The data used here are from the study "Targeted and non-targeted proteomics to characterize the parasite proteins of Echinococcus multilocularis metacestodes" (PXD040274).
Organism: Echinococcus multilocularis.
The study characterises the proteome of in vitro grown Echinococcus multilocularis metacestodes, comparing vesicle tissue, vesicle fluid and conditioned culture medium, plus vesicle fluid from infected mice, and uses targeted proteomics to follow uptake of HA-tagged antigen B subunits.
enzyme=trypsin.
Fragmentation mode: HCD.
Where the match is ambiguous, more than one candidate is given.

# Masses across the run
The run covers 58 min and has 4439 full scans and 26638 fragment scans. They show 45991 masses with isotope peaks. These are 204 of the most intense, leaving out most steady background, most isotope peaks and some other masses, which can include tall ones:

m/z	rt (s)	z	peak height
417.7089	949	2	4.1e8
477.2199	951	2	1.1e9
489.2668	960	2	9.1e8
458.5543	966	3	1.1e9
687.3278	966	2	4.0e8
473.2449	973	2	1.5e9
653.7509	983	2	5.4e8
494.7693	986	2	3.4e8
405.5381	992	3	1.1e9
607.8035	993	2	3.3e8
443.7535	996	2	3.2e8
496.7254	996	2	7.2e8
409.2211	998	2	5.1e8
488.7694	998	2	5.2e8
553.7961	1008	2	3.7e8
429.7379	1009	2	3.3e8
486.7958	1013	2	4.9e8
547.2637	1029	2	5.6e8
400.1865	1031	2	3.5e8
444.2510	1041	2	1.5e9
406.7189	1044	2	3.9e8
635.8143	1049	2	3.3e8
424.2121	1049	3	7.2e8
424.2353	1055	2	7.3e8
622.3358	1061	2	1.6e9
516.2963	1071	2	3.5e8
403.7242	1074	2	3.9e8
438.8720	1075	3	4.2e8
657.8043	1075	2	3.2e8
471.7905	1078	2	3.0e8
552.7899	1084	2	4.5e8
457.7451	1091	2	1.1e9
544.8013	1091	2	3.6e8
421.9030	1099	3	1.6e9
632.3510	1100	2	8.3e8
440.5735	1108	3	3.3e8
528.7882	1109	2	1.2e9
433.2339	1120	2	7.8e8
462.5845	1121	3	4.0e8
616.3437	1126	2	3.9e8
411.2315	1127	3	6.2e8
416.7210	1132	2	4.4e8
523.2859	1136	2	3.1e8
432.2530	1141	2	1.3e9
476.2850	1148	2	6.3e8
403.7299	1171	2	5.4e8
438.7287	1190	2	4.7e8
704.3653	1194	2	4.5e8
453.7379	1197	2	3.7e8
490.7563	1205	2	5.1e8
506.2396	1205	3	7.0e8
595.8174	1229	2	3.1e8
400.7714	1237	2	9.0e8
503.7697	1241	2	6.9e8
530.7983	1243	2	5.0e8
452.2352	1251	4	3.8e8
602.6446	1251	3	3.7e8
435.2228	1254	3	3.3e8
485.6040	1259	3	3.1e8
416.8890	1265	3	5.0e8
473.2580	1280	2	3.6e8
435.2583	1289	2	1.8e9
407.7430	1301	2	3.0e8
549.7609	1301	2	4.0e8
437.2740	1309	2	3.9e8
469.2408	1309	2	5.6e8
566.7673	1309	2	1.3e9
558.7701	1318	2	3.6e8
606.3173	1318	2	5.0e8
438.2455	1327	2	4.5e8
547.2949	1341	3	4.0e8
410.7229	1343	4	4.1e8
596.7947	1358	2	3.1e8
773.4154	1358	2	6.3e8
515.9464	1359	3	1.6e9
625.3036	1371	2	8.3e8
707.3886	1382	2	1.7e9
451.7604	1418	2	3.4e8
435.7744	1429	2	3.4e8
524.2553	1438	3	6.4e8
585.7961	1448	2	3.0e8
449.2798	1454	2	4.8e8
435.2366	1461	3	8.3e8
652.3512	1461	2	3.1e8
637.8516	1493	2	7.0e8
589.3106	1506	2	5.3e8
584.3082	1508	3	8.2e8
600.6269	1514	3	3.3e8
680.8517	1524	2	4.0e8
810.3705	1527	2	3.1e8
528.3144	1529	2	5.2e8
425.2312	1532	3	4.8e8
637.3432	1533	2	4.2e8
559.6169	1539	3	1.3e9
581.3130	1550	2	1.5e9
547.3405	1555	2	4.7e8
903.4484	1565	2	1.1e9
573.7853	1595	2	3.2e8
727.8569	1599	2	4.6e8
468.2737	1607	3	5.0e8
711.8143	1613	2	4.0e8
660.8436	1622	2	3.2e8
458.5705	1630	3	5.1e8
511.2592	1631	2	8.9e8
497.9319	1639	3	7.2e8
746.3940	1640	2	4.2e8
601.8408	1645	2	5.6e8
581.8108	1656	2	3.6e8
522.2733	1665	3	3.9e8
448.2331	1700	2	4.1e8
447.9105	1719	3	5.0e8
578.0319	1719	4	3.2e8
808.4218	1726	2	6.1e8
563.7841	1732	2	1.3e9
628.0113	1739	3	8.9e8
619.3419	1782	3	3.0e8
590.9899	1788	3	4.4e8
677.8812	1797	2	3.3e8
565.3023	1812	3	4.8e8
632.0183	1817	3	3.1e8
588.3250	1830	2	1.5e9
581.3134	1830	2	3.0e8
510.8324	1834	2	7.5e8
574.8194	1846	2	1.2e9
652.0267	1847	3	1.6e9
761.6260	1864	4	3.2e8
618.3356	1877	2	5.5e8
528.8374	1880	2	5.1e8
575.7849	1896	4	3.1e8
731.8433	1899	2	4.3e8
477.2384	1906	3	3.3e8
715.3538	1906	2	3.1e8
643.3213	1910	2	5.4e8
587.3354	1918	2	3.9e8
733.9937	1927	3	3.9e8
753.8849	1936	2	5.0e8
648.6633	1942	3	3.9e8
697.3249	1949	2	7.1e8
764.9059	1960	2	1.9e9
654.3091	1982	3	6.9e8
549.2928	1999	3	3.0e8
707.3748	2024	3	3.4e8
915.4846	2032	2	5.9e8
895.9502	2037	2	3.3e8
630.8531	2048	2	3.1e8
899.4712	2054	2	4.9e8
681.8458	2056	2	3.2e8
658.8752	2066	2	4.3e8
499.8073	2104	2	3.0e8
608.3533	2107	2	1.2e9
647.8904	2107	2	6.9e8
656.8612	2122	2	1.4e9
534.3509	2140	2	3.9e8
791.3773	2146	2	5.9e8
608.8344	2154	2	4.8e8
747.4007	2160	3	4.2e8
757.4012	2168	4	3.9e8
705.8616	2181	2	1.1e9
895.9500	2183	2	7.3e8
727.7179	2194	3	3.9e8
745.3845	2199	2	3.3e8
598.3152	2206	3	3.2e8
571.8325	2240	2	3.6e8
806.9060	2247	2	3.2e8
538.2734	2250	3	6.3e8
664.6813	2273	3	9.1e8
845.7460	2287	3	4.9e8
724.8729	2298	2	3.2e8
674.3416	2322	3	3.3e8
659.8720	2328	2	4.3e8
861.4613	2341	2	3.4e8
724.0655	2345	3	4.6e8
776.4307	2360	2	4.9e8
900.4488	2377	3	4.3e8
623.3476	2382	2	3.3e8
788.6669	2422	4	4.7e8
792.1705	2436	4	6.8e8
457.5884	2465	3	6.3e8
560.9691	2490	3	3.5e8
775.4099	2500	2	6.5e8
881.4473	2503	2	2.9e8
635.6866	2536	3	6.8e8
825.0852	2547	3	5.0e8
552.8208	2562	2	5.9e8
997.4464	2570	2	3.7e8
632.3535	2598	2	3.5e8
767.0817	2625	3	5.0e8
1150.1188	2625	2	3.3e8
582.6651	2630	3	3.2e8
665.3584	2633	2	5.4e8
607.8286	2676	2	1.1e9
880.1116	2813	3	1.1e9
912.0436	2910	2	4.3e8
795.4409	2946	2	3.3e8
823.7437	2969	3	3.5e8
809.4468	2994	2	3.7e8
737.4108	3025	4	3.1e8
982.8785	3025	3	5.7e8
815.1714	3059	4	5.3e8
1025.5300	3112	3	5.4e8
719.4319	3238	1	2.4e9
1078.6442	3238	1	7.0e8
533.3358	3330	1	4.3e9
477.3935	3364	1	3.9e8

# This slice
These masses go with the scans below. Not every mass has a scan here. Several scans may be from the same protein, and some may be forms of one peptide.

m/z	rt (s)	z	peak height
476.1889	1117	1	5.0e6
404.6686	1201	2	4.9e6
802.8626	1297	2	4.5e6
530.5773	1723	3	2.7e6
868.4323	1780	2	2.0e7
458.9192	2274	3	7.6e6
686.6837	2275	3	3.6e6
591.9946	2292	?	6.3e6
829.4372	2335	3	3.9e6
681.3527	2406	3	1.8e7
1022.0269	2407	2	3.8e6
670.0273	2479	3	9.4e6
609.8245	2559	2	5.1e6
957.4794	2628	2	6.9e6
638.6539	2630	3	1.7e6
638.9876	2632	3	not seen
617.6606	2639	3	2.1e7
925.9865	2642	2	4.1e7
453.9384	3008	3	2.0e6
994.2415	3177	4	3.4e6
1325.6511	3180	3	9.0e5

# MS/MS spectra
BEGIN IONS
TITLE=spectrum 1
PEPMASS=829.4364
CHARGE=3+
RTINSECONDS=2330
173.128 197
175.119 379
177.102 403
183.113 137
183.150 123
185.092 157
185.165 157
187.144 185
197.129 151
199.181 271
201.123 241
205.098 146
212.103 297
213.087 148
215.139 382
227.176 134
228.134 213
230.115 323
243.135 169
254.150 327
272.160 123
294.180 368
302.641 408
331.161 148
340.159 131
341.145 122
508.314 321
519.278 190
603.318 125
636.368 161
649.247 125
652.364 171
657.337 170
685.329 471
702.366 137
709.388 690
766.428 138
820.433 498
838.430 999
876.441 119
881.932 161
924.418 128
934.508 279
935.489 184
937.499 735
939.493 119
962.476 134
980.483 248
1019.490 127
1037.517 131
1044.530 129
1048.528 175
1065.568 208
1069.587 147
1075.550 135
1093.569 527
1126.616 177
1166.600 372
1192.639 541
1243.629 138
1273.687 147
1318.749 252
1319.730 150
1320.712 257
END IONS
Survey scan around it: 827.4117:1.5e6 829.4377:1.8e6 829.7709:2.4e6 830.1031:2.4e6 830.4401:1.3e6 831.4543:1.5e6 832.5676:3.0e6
Peptide matches:
1. GFTEIHPPTLVQTQVEGGSTLFK | very strong, 99%
Marked peaks:
y2 294.180
y4 508.314
y6 652.364
y7 709.388
y8 838.430
y9 937.499
y10 1065.568
y11 1166.600
b2 205.098
b6 685.329
b9 980.483
b10 1093.569
b11 1192.639
b12 1320.712
y8-18 820.433
y10-17 1048.528
b9-18 962.476
b10-18 1075.550
b13-18(2+) 702.366
a2 177.102
a6 657.337
TL-28 internal 187.144
TL-18 internal 197.129
QT-18 internal 212.103
TL internal 215.139
VQ internal 228.134
QT internal 230.115
EI internal 243.135
PPTLVQ internal 636.368

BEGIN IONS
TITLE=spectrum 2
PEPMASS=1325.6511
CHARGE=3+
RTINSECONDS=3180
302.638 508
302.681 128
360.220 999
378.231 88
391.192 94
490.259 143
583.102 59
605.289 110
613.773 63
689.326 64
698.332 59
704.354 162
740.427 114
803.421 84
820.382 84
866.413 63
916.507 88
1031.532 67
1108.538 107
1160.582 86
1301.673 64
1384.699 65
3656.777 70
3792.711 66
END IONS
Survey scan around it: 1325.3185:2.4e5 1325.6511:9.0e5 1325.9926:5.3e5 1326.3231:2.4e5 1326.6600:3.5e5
Peptide matches:
1. HLSEYVHIEAESPFIEFSDLLDQIEDLVVDVSER selected as M+2 | strong, 85%
2. other | very weak, 15%
Marked peaks:
y3 391.192
y4 490.259
y5 605.289
y6 704.354
y7 803.421
y8 916.507
y9 1031.532
y10 1160.582
b7 866.413
b9 1108.538
b12(2+) 698.332
b14(2+) 820.382
y12-17 1384.699
b12-18(2+) 689.326

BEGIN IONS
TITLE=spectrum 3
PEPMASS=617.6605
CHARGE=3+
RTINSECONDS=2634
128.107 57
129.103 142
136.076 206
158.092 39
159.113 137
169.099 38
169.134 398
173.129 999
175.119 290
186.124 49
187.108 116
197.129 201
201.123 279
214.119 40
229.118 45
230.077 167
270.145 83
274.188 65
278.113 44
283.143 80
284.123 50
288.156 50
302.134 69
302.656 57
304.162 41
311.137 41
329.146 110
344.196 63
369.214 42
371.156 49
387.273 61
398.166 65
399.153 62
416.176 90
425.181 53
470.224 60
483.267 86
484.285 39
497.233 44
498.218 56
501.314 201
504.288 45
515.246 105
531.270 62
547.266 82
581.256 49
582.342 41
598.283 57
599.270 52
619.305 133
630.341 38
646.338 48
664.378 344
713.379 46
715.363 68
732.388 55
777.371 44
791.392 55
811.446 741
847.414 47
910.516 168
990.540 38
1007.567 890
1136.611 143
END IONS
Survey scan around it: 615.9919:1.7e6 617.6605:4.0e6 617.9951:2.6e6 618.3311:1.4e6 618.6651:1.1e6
Peptide matches:
1. SISVDNVEPVFYNLVR | very strong, 99%
Marked peaks:
y1 175.119
y2 274.188
y3 387.273
y4 501.314
y5 664.378
y6 811.446
y7 910.516
y8 1007.567
y8(2+) 504.288
y9 1136.611
b2 201.123
b3 288.156
b7 715.363
y1-17 158.092
y4-17 484.285
y8-17 990.540
b3-18 270.145
b4-18 369.214
b6-18 598.283
b6-17 599.270
a2 173.129
SV-28 internal 159.113
SV-18 internal 169.099
PV-28 internal 169.134
NV-28 internal 186.124
SV internal 187.108
PV internal 197.129
NV internal 214.119
VE internal 229.118
DN internal 230.077
YN internal 278.113
FY-28 internal 283.143
SVD-18 internal 284.123
SVD internal 302.134
FY internal 311.137
VDN internal 329.146
PVF internal 344.196
SVDN internal 416.176
FYN internal 425.181
imm(Y) 136.076

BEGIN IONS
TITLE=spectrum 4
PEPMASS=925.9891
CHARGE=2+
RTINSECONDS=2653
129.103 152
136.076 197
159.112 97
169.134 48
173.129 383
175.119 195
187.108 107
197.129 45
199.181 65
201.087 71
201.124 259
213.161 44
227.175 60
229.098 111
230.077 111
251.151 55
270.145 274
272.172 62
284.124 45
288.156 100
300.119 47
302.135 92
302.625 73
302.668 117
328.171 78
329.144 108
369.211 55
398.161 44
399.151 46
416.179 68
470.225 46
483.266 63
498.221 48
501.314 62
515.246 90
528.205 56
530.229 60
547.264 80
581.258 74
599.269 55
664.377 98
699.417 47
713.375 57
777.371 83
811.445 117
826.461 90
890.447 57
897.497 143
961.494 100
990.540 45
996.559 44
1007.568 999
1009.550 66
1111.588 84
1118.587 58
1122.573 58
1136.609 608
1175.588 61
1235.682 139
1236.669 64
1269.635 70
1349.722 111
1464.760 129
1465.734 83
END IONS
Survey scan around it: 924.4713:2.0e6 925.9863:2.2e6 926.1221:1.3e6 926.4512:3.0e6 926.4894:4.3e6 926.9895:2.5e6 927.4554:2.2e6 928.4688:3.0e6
Same neutral mass as scan 3, in a different charge state and at about the same time. Shared peaks include scan 3's b2, b3, y1, y4, y5, y6, y8 and y9.
Peptide matches:
1. SISVDNVEPVFYNLVR | very strong, 99%
Marked peaks:
y1 175.119
y4 501.314
y5 664.377
y6 811.445
y8 1007.568
y9 1136.609
y10 1235.682
y11 1349.722
y12 1464.760
b2 201.124
b3 288.156
y8-17 990.540
b3-18 270.145
b4-18 369.211
b6-17 599.269
a2 173.129
SV-28 internal 159.112
PV-28 internal 169.134
SV internal 187.108
PV internal 197.129
LV internal 213.161
DN internal 230.077
SVD-18 internal 284.124
SVD internal 302.135
VDN internal 329.144
SVDN internal 416.179
imm(Y) 136.076
Likely co-fragmented peptide: EAFTDIDVALMVGAM(ox)PR, 2+, precursor 926.46. Ions: b2 201.087, y2 272.172, y5 547.264, y7 777.371, y9 961.494, y11 1175.588

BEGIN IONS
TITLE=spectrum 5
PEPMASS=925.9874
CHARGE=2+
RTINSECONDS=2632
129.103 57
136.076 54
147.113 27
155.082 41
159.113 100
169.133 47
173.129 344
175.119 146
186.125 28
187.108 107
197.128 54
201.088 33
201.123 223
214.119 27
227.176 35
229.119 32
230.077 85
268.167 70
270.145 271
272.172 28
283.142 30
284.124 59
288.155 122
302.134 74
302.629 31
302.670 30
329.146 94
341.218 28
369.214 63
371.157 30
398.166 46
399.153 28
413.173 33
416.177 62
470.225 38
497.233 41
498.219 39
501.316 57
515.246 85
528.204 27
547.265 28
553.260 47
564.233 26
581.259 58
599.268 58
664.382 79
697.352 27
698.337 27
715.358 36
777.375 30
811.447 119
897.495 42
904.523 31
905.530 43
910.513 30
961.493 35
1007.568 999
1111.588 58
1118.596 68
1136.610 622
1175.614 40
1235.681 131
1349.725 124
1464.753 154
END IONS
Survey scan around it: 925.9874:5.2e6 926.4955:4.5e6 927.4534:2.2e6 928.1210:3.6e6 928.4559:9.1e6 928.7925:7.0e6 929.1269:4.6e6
Same neutral mass as scan 3, in a different charge state and at about the same time. The peaks in common include scan 3's b7, y1, y4, y5, y6, y7, y8 and y9.
Peptide matches:
1. SISVDNVEPVFYNLVR | very strong, 99%
Marked peaks:
y1 175.119
y4 501.316
y5 664.382
y6 811.447
y7 910.513
y8 1007.568
y9 1136.610
y10 1235.681
y11 1349.725
y12 1464.753
b2 201.123
b3 288.155
b7 715.358
y9-18 1118.596
b3-18 270.145
b4-18 369.214
b6-17 599.268
b7-18 697.352
b7-17 698.337
a2 173.129
SV-28 internal 159.113
PV-28 internal 169.133
NV-28 internal 186.125
SV internal 187.108
PV internal 197.128
NV internal 214.119
VE internal 229.119
DN internal 230.077
SVD-18 internal 284.124
SVD internal 302.134
VDN internal 329.146
SVDN internal 416.177
imm(Y) 136.076
Likely co-fragmented peptide: EAFTDIDVALMVGAM(ox)PR, 2+, precursor 926.45. Ions: b2 201.088, y2 272.172, y5 547.265, b5 564.233, y7 777.375, y9 961.493

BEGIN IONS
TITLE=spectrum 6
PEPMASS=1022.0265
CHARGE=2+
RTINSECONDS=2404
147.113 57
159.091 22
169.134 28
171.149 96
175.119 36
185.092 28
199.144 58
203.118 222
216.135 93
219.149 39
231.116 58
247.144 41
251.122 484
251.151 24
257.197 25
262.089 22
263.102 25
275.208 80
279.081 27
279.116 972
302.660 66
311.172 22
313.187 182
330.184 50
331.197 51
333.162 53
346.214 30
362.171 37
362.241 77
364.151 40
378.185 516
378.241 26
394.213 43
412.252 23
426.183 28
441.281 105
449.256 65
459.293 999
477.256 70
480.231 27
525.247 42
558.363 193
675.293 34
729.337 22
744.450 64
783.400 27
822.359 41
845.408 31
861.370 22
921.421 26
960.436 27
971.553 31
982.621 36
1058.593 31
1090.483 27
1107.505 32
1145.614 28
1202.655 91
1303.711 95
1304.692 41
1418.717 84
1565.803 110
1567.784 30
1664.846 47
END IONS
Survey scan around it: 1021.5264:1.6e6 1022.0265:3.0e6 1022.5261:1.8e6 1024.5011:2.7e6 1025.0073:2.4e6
Peptide matches:
1. FMVVFDTGSSNLWVPSKK selected as M+1 | very strong, 99%
Marked peaks:
y1 147.113
y2 275.208
y3 362.241
y4 459.293
y5 558.363
y6 744.450
y8 971.553
y9 1058.593
y10 1145.614
y11 1202.655
y12 1303.711
y13 1418.717
y14 1565.803
y14(2+) 783.400
y15 1664.846
b2 279.116
b3 378.185
b4 477.256
y2-18 257.197
y4-18 441.281
a2 251.122
a4 449.256
VV-28 internal 171.149
PS internal 185.092
VV internal 199.144
SK internal 216.135
VF-28 internal 219.149
MV internal 231.116
VF internal 247.144
FD internal 263.102
PSK internal 313.187
MVV internal 330.184
VVF internal 346.214
VFD internal 362.171
FDT internal 364.151
imm(W) 159.091

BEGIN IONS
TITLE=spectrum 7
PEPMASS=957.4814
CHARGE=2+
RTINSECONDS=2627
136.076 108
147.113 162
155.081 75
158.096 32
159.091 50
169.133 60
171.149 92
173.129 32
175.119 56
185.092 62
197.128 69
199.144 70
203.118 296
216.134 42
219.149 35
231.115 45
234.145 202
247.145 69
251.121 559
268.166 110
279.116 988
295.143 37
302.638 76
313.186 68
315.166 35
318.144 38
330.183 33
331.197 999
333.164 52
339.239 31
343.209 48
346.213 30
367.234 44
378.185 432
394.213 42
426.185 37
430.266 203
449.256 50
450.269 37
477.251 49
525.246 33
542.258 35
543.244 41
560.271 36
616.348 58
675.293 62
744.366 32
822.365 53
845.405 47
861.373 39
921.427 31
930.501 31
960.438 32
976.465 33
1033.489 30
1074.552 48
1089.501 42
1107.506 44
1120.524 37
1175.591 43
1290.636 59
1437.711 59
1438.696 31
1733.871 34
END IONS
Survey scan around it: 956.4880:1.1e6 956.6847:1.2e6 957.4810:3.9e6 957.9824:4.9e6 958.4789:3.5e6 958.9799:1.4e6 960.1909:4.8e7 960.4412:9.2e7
Peptide matches:
1. FMVVFDTGSSNLWVPSK | very strong, 99%
Marked peaks:
y1 147.113
y2 234.145
y3 331.197
y4 430.266
y5 616.348
y8 930.501
y10 1074.552
y11 1175.591
y12 1290.636
y13 1437.711
b2 279.116
b3 378.185
b4 477.251
y2-18 216.134
y3-18 313.186
a2 251.121
a4 449.256
VP-28 internal 169.133
VV-28 internal 171.149
PS internal 185.092
VP internal 197.128
VV internal 199.144
VF-28 internal 219.149
MV internal 231.115
VF internal 247.145
SNL internal 315.166
MVV internal 330.183
VVF internal 346.213
imm(W) 159.091

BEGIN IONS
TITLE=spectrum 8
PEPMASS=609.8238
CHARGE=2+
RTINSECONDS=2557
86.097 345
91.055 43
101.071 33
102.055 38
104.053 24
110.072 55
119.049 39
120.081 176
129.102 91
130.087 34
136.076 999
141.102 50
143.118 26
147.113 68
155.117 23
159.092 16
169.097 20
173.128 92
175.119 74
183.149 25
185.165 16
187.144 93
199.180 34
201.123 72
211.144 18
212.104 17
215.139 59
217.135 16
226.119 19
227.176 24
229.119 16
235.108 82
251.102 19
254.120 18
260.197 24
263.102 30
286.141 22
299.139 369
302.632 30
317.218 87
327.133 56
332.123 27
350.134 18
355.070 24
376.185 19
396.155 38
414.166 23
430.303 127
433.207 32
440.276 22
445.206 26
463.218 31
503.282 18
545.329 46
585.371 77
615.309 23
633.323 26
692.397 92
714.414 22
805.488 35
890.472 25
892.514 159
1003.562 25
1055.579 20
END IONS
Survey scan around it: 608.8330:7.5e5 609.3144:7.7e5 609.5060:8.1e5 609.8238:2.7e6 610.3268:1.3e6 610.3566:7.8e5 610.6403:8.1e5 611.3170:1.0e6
Peptide matches:
1. YYSIFDLGLK | very strong, 99%
Marked peaks:
y1 147.113
y2 260.197
y3 317.218
y4 430.303
y5 545.329
y6 692.397
y7 805.488
y8 892.514
y9 1055.579
b2 327.133
b3 414.166
y1-18 129.102
y1-17 130.087
b3-18 396.155
a2 299.139
SI-28 internal 173.128
SI internal 201.123
DL internal 229.119
FD-28 internal 235.108
YS internal 251.102
FD internal 263.102
DLG internal 286.141
IFD internal 376.185
FDLG internal 433.207
SIFD internal 463.218
imm(L/I) 86.097
imm(F) 120.081
imm(Y) 136.076

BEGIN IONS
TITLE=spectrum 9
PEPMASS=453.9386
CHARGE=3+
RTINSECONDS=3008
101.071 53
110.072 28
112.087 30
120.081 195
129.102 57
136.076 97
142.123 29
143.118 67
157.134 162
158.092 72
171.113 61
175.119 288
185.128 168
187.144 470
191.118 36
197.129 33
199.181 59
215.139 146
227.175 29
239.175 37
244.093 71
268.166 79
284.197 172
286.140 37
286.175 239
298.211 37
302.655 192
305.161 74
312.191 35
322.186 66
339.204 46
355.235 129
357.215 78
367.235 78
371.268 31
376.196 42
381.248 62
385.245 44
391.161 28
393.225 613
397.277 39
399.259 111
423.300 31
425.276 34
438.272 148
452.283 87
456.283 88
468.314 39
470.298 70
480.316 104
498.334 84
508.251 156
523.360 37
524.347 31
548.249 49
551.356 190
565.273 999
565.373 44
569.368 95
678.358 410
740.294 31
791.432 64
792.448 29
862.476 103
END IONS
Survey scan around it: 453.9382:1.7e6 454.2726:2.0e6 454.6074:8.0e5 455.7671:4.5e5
Peptide matches:
1. TIALVAIIGDAFR | very strong, 99%
Marked peaks:
y1 175.119
y2 322.186
y3 393.225
y4 508.251
y5 565.273
y6 678.358
y7 791.432
y8 862.476
b2 215.139
b3 286.175
b4 399.259
b5 498.334
b6 569.368
y1-17 158.092
y2-17 305.161
y3-17 376.196
y5-17 548.249
b2-18 197.129
b3-18 268.166
b4-18 381.248
b5-18 480.316
b6-18 551.356
a2 187.144
a4 371.268
VA-28 internal 143.118
IA-28 internal 157.134
VA internal 171.113
IA internal 185.128
II-28 internal 199.181
II internal 227.175
GDA internal 244.093
ALV internal 284.197
IGD internal 286.140
IAL internal 298.211
ALVA internal 355.235
GDAF internal 391.161
imm(R-17) 112.087
imm(F) 120.081

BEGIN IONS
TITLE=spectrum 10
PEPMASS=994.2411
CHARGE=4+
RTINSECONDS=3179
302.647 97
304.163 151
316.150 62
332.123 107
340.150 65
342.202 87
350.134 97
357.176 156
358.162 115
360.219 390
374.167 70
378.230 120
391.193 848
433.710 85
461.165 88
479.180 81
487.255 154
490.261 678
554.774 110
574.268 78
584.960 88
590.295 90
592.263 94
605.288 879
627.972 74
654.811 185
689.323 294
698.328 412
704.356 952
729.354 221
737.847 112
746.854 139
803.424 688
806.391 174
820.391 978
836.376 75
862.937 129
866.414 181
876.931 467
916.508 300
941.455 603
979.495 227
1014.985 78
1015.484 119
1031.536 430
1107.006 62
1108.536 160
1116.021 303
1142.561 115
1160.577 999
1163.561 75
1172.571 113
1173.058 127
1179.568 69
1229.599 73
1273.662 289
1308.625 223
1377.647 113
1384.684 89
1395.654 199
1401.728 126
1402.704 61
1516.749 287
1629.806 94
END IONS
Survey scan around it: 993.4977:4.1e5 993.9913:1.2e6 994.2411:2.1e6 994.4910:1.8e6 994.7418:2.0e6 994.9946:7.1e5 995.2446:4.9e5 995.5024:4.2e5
Peptide matches:
1. HLSEYVHIEAESPFIEFSDLLDQIEDLVVDVSER selected as M+1 | very strong, 99%
Marked peaks:
y2 304.163
y3 391.193
y4 490.261
y5 605.288
y6 704.356
y7 803.424
y8 916.508
y9 1031.536
y10 1160.577
y11 1273.662
y12 1401.728
y13 1516.749
b6 729.354
b7 866.414
b7(2+) 433.710
b8 979.495
b9 1108.536
b9(2+) 554.774
b10 1179.568
b10(2+) 590.295
b11 1308.625
b11(2+) 654.811
b12 1395.654
b12(2+) 698.328
b13(2+) 746.854
b14(2+) 820.391
b15(2+) 876.931
b15(3+) 584.960
b16(2+) 941.455
b16(3+) 627.972
b17(2+) 1014.985
b19(2+) 1116.021
b20(2+) 1172.571
y3-17 374.167
y10-18 1142.561
y12-17 1384.684
b12-18 1377.647
b12-18(2+) 689.323
b13-18(2+) 737.847
b19-18(2+) 1107.006
b20-18(2+) 1163.561
SDL internal 316.150
FSD-18 internal 332.123
IED-18 internal 340.150
DLL internal 342.202
FSD internal 350.134
LDQ internal 357.176
IED internal 358.162
EFSD internal 479.180
PFIE internal 487.255
b17(2+) iso1 1015.484

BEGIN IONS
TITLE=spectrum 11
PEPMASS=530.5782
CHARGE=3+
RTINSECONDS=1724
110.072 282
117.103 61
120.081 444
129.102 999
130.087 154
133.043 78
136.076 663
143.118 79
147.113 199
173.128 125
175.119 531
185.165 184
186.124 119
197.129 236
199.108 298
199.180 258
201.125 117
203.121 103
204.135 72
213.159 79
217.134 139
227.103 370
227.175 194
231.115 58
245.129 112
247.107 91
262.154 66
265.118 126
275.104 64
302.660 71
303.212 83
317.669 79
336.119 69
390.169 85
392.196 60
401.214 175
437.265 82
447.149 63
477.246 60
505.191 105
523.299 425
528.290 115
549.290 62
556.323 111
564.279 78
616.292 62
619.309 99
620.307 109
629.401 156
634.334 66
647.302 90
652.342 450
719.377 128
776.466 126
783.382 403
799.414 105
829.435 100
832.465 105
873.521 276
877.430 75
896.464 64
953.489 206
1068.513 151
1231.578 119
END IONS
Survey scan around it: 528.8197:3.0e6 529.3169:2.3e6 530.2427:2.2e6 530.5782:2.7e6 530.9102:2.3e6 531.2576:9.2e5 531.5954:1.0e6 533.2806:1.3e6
Peptide matches:
1. MPEYDGLMEGYKR selected as M+1 | very strong, 99%
Marked peaks:
y1 175.119
y2 303.212
y4 523.299
y4(2+) 262.154
y5 652.342
y6 783.382
y6(2+) 392.196
y7 896.464
y8 953.489
y8(2+) 477.246
y9 1068.513
y10 1231.578
y10(2+) 616.292
y5-18 634.334
y5-18(2+) 317.669
YDG internal 336.119
PEY internal 390.169
PEYD internal 505.191
imm(Y) 136.076

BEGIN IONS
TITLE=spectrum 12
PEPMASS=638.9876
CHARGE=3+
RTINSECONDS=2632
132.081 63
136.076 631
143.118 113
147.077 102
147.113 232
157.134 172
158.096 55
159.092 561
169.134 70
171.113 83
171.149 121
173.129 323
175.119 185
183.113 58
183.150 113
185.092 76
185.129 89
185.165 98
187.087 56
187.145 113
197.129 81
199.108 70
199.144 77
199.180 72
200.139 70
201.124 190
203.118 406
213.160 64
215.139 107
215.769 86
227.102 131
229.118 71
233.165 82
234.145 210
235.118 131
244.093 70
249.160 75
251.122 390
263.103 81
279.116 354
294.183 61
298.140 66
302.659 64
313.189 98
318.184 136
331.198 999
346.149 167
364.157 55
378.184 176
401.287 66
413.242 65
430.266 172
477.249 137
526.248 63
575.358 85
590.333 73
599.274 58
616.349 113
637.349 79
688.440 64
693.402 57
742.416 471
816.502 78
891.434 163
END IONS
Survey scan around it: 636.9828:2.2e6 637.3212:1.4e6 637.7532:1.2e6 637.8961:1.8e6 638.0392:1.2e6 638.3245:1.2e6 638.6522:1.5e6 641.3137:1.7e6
Peptide matches:
1. FMVVFDTGSSNLWVPSK selected as M+1 | very strong, 98%
Marked peaks:
y1 147.113
y2 234.145
y3 331.198
y4 430.266
y5 616.349
b2 279.116
b3 378.184
b4 477.249
y3-18 313.189
y4-17 413.242
a2 251.122
imm(W) 159.092

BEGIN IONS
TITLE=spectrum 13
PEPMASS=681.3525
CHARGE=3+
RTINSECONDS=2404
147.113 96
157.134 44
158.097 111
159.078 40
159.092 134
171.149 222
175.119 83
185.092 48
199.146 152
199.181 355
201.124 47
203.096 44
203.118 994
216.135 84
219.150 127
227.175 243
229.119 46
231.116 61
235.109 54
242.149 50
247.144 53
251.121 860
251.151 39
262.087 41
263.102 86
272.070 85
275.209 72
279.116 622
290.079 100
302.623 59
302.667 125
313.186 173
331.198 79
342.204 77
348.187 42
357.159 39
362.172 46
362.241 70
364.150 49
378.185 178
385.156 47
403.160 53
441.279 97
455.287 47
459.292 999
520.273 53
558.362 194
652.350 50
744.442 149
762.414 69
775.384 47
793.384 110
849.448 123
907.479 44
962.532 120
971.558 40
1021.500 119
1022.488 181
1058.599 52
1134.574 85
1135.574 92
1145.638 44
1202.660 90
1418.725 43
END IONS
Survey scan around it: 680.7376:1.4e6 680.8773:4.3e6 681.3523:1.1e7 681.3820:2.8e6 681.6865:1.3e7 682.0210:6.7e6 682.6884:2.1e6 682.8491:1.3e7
Compared with scan 7, the neutral mass is about 128.09 Da heavier. Recurring here: that scan's b2, b3 and y1. Shifted by that mass: that scan's y2 to 362.241 (y3 here), y3 to 459.292 (y4 here), y4 to 558.362 (y5 here), y5 to 744.442 (y6 here), y8 to 1058.599 (y9 here).
Peptide matches:
1. FMVVFDTGSSNLWVPSKK | very strong, 99%
Marked peaks:
y1 147.113
y2 275.209
y3 362.241
y4 459.292
y5 558.362
y6 744.442
y8 971.558
y9 1058.599
y10 1145.638
y11 1202.660
y12(2+) 652.350
y13 1418.725
b2 279.116
b3 378.185
y4-18 441.279
a2 251.121
TG internal 159.078
VV-28 internal 171.149
PS internal 185.092
VV internal 199.146
SK internal 216.135
VF-28 internal 219.150
MV internal 231.116
FD-28 internal 235.109
VF internal 247.144
FD internal 263.102
PSK internal 313.186
VFD internal 362.172
FDT internal 364.150
imm(W) 159.092
Likely co-fragmented peptide: LLIDILC(cam)TASNK, 2+, precursor 680.88. Ions: b2 227.175, y3 348.187, b4 455.287, y5 520.273, y7 793.384, y9 1021.500

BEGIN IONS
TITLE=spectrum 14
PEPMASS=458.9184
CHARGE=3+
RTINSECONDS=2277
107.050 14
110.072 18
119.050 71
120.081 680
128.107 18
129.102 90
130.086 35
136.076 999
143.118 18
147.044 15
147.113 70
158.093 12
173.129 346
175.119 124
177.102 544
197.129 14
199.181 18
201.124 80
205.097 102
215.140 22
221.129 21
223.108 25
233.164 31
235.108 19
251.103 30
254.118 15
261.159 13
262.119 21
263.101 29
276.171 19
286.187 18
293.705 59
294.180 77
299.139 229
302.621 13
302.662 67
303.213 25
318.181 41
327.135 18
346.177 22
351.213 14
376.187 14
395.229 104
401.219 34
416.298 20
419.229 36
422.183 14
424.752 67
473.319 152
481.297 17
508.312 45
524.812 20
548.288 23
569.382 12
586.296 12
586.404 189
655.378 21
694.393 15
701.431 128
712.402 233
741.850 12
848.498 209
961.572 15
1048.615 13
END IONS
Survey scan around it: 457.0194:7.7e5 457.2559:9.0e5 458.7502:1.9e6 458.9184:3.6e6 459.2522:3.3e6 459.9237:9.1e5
Compared with scan 8, the neutral mass is about 156.10 Da heavier. The peaks in common include that scan's b2. Moved by the same mass: that scan's y1 to 303.213 (y2 here), y2 to 416.298 (y3 here), y3 to 473.319 (y4 here), y4 to 586.404 (y5 here), y5 to 701.431 (y6 here).
Peptide matches:
1. YYSIFDLGLKR | very strong, 99%
Marked peaks:
y1 175.119
y2 303.213
y3 416.298
y4 473.319
y5 586.404
y5(2+) 293.705
y6 701.431
y7 848.498
y7(2+) 424.752
y8(2+) 481.297
y9 1048.615
y9(2+) 524.812
b2 327.135
y1-17 158.093
y2-17 286.187
y5-17 569.382
a2 299.139
SI-28 internal 173.129
SI internal 201.124
YS-28 internal 223.108
IF-28 internal 233.164
FD-28 internal 235.108
YS internal 251.103
IF internal 261.159
FD internal 263.101
IFD internal 376.187
imm(F) 120.081
imm(Y) 136.076
Likely co-fragmented peptide: GFGFITFK, 2+, precursor 458.75. Ions: y1 147.113, b2 205.097, b3 262.119, y2 294.180, y3 395.229, y4 508.312, y5 655.378, y6 712.402

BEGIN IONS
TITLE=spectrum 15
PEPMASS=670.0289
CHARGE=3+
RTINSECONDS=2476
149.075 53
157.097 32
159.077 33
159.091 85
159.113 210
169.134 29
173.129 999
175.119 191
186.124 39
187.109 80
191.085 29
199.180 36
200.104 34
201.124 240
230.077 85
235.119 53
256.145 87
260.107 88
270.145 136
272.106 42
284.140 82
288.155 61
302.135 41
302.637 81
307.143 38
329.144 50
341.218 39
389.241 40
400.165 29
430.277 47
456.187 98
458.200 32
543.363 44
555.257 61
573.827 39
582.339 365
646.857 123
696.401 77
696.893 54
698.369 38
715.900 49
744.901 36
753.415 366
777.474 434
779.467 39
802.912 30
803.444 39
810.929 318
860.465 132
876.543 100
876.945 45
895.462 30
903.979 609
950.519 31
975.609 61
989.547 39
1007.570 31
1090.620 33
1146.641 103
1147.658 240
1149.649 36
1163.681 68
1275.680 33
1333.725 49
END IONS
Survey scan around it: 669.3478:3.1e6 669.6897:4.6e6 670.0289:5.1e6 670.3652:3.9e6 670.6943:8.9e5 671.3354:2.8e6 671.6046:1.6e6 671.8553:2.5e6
Peptide matches:
1. SISVDNVEPVFYNLVRR selected as M+1 | very strong, 99%
Marked peaks:
y1 175.119
y9(2+) 582.339
y10(2+) 646.857
y11(2+) 696.401
y12(2+) 753.415
y13(2+) 810.929
y14(2+) 860.465
y15(2+) 903.979
b2 201.124
b3 288.155
y7-17 950.519
y9-17 1146.641
y9-17(2+) 573.827
y10-17 1275.680
y12-17(2+) 744.901
y15-17(2+) 895.462
b3-18 270.145
a2 173.129
SV-28 internal 159.113
SV internal 187.109
DN internal 230.077
SVD internal 302.135
VDN internal 329.144

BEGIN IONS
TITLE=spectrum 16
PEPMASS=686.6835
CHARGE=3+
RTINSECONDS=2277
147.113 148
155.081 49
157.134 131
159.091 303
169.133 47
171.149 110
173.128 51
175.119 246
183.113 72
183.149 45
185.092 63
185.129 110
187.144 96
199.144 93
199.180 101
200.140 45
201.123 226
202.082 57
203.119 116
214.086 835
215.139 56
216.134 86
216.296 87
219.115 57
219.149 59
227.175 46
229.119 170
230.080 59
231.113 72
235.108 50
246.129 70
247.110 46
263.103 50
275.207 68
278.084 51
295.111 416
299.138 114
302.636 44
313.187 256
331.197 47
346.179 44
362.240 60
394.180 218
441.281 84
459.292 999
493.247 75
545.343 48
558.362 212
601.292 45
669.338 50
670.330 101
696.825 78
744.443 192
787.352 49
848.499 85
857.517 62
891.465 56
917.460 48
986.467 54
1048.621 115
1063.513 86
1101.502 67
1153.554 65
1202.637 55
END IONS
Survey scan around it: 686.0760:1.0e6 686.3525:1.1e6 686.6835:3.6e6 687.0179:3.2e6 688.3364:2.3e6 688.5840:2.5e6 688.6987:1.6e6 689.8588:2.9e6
Compared with scan 13, this peptide measures about 15.99 Da heavier. Recurring here: that scan's y1, y2, y3, y4, y5 and y6. Moved by the same mass: scan 13's b2 to 295.111, b3 to 394.180.
Peptide matches:
1. FM(ox)VVFDTGSSNLWVPSKK | very strong, 99%
Marked peaks:
y1 147.113
y2 275.207
y3 362.240
y4 459.292
y5 558.362
y6 744.443
y7 857.517
b2 295.111
b3 394.180
b4 493.247
y4-18 441.281
b2-64 231.113
PSK internal 313.187
M(ox)VV internal 346.179
imm(W) 159.091

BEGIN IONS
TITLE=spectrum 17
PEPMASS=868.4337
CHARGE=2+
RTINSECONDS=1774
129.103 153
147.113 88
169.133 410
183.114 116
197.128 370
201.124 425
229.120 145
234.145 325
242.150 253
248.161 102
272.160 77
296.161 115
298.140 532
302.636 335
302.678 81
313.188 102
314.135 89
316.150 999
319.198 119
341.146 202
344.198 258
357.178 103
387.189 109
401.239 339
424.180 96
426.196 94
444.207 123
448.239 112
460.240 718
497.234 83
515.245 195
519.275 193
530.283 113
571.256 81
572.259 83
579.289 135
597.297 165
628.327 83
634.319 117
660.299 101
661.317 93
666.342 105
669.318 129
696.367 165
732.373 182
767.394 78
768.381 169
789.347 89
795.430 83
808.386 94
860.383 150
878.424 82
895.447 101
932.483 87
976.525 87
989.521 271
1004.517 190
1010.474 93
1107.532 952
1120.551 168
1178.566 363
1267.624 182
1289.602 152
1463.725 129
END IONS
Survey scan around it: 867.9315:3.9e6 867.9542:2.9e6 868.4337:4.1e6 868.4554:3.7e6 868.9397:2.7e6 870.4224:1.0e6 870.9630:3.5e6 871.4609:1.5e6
Peptide matches:
1. LSDIQAPDQTFAEATK selected as M+1 | very strong, 99%
Marked peaks:
y1 147.113
y2 248.161
y3 319.198
y4 448.239
y5 519.275
y6 666.342
y7 767.394
y8 895.447
y9 1010.474
y10 1107.532
y11 1178.566
b2 201.124
b3 316.150
b6 628.327
y1-18 129.103
y8-17 878.424
y9-17(2+) 497.234
y12-17 1289.602
b2-18 183.114
b3-18 298.140
IQA internal 313.188
PDQ internal 341.146
DIQ internal 357.178
SDIQ internal 444.207
PDQTFA internal 660.299

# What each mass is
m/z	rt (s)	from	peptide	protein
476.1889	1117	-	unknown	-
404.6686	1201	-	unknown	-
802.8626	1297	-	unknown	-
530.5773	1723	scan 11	MPEYDGLMEGYKR selected as M+1	Asparagine--tRNA ligase, cytoplasmic (A0A068Y2U0)
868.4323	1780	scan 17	LSDIQAPDQTFAEATK selected as M+1	Cathepsin d lysosomal aspartyl protease (A0A068YB50)
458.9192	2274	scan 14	YYSIFDLGLKR	Cathepsin d lysosomal aspartyl protease (A0A068YB50)
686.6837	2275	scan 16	FM(ox)VVFDTGSSNLWVPSKK	Cathepsin d lysosomal aspartyl protease (A0A068YB50)
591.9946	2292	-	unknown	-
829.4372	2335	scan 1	GFTEIHPPTLVQTQVEGGSTLFK	Asparagine--tRNA ligase, cytoplasmic (A0A068Y2U0)
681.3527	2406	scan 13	FMVVFDTGSSNLWVPSKK	Cathepsin d lysosomal aspartyl protease (A0A068YB50)
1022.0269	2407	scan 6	FMVVFDTGSSNLWVPSKK selected as M+1	Cathepsin d lysosomal aspartyl protease (A0A068YB50)
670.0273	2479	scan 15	SISVDNVEPVFYNLVRR selected as M+1	Cathepsin d lysosomal aspartyl protease (A0A068YB50)
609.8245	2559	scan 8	YYSIFDLGLK	Cathepsin d lysosomal aspartyl protease (A0A068YB50)
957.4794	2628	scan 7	FMVVFDTGSSNLWVPSK	Cathepsin d lysosomal aspartyl protease (A0A068YB50)
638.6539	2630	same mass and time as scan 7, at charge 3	FMVVFDTGSSNLWVPSK	Cathepsin d lysosomal aspartyl protease (A0A068YB50)
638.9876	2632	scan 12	FMVVFDTGSSNLWVPSK selected as M+1	Cathepsin d lysosomal aspartyl protease (A0A068YB50)
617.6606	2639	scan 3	SISVDNVEPVFYNLVR	Cathepsin d lysosomal aspartyl protease (A0A068YB50)
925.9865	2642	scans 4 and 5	SISVDNVEPVFYNLVR	Cathepsin d lysosomal aspartyl protease (A0A068YB50)
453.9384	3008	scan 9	TIALVAIIGDAFR	Asparagine--tRNA ligase, cytoplasmic (A0A068Y2U0)
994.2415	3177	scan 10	HLSEYVHIEAESPFIEFSDLLDQIEDLVVDVSER selected as M+1	Asparagine--tRNA ligase, cytoplasmic (A0A068Y2U0)
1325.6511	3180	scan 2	HLSEYVHIEAESPFIEFSDLLDQIEDLVVDVSER selected as M+2	Asparagine--tRNA ligase, cytoplasmic (A0A068Y2U0)

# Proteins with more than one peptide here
- Scans 1, 2, 9, 10 and 11: 4 peptides of Asparagine--tRNA ligase, cytoplasmic (EmuJ_000348300, A0A068Y2U0). These scans cover residues 257-269, 276-298, 343-376 and 490-502 of its 559 residues.
- Scans 3, 4, 5, 6, 7, 8, 12, 13, 14, 15, 16 and 17: 7 peptides of Cathepsin d lysosomal aspartyl protease (EmuJ_000970500, A0A068YB50). These scans cover residues 81-98, 147-162, 183-199 and 368-378 of its 421 residues.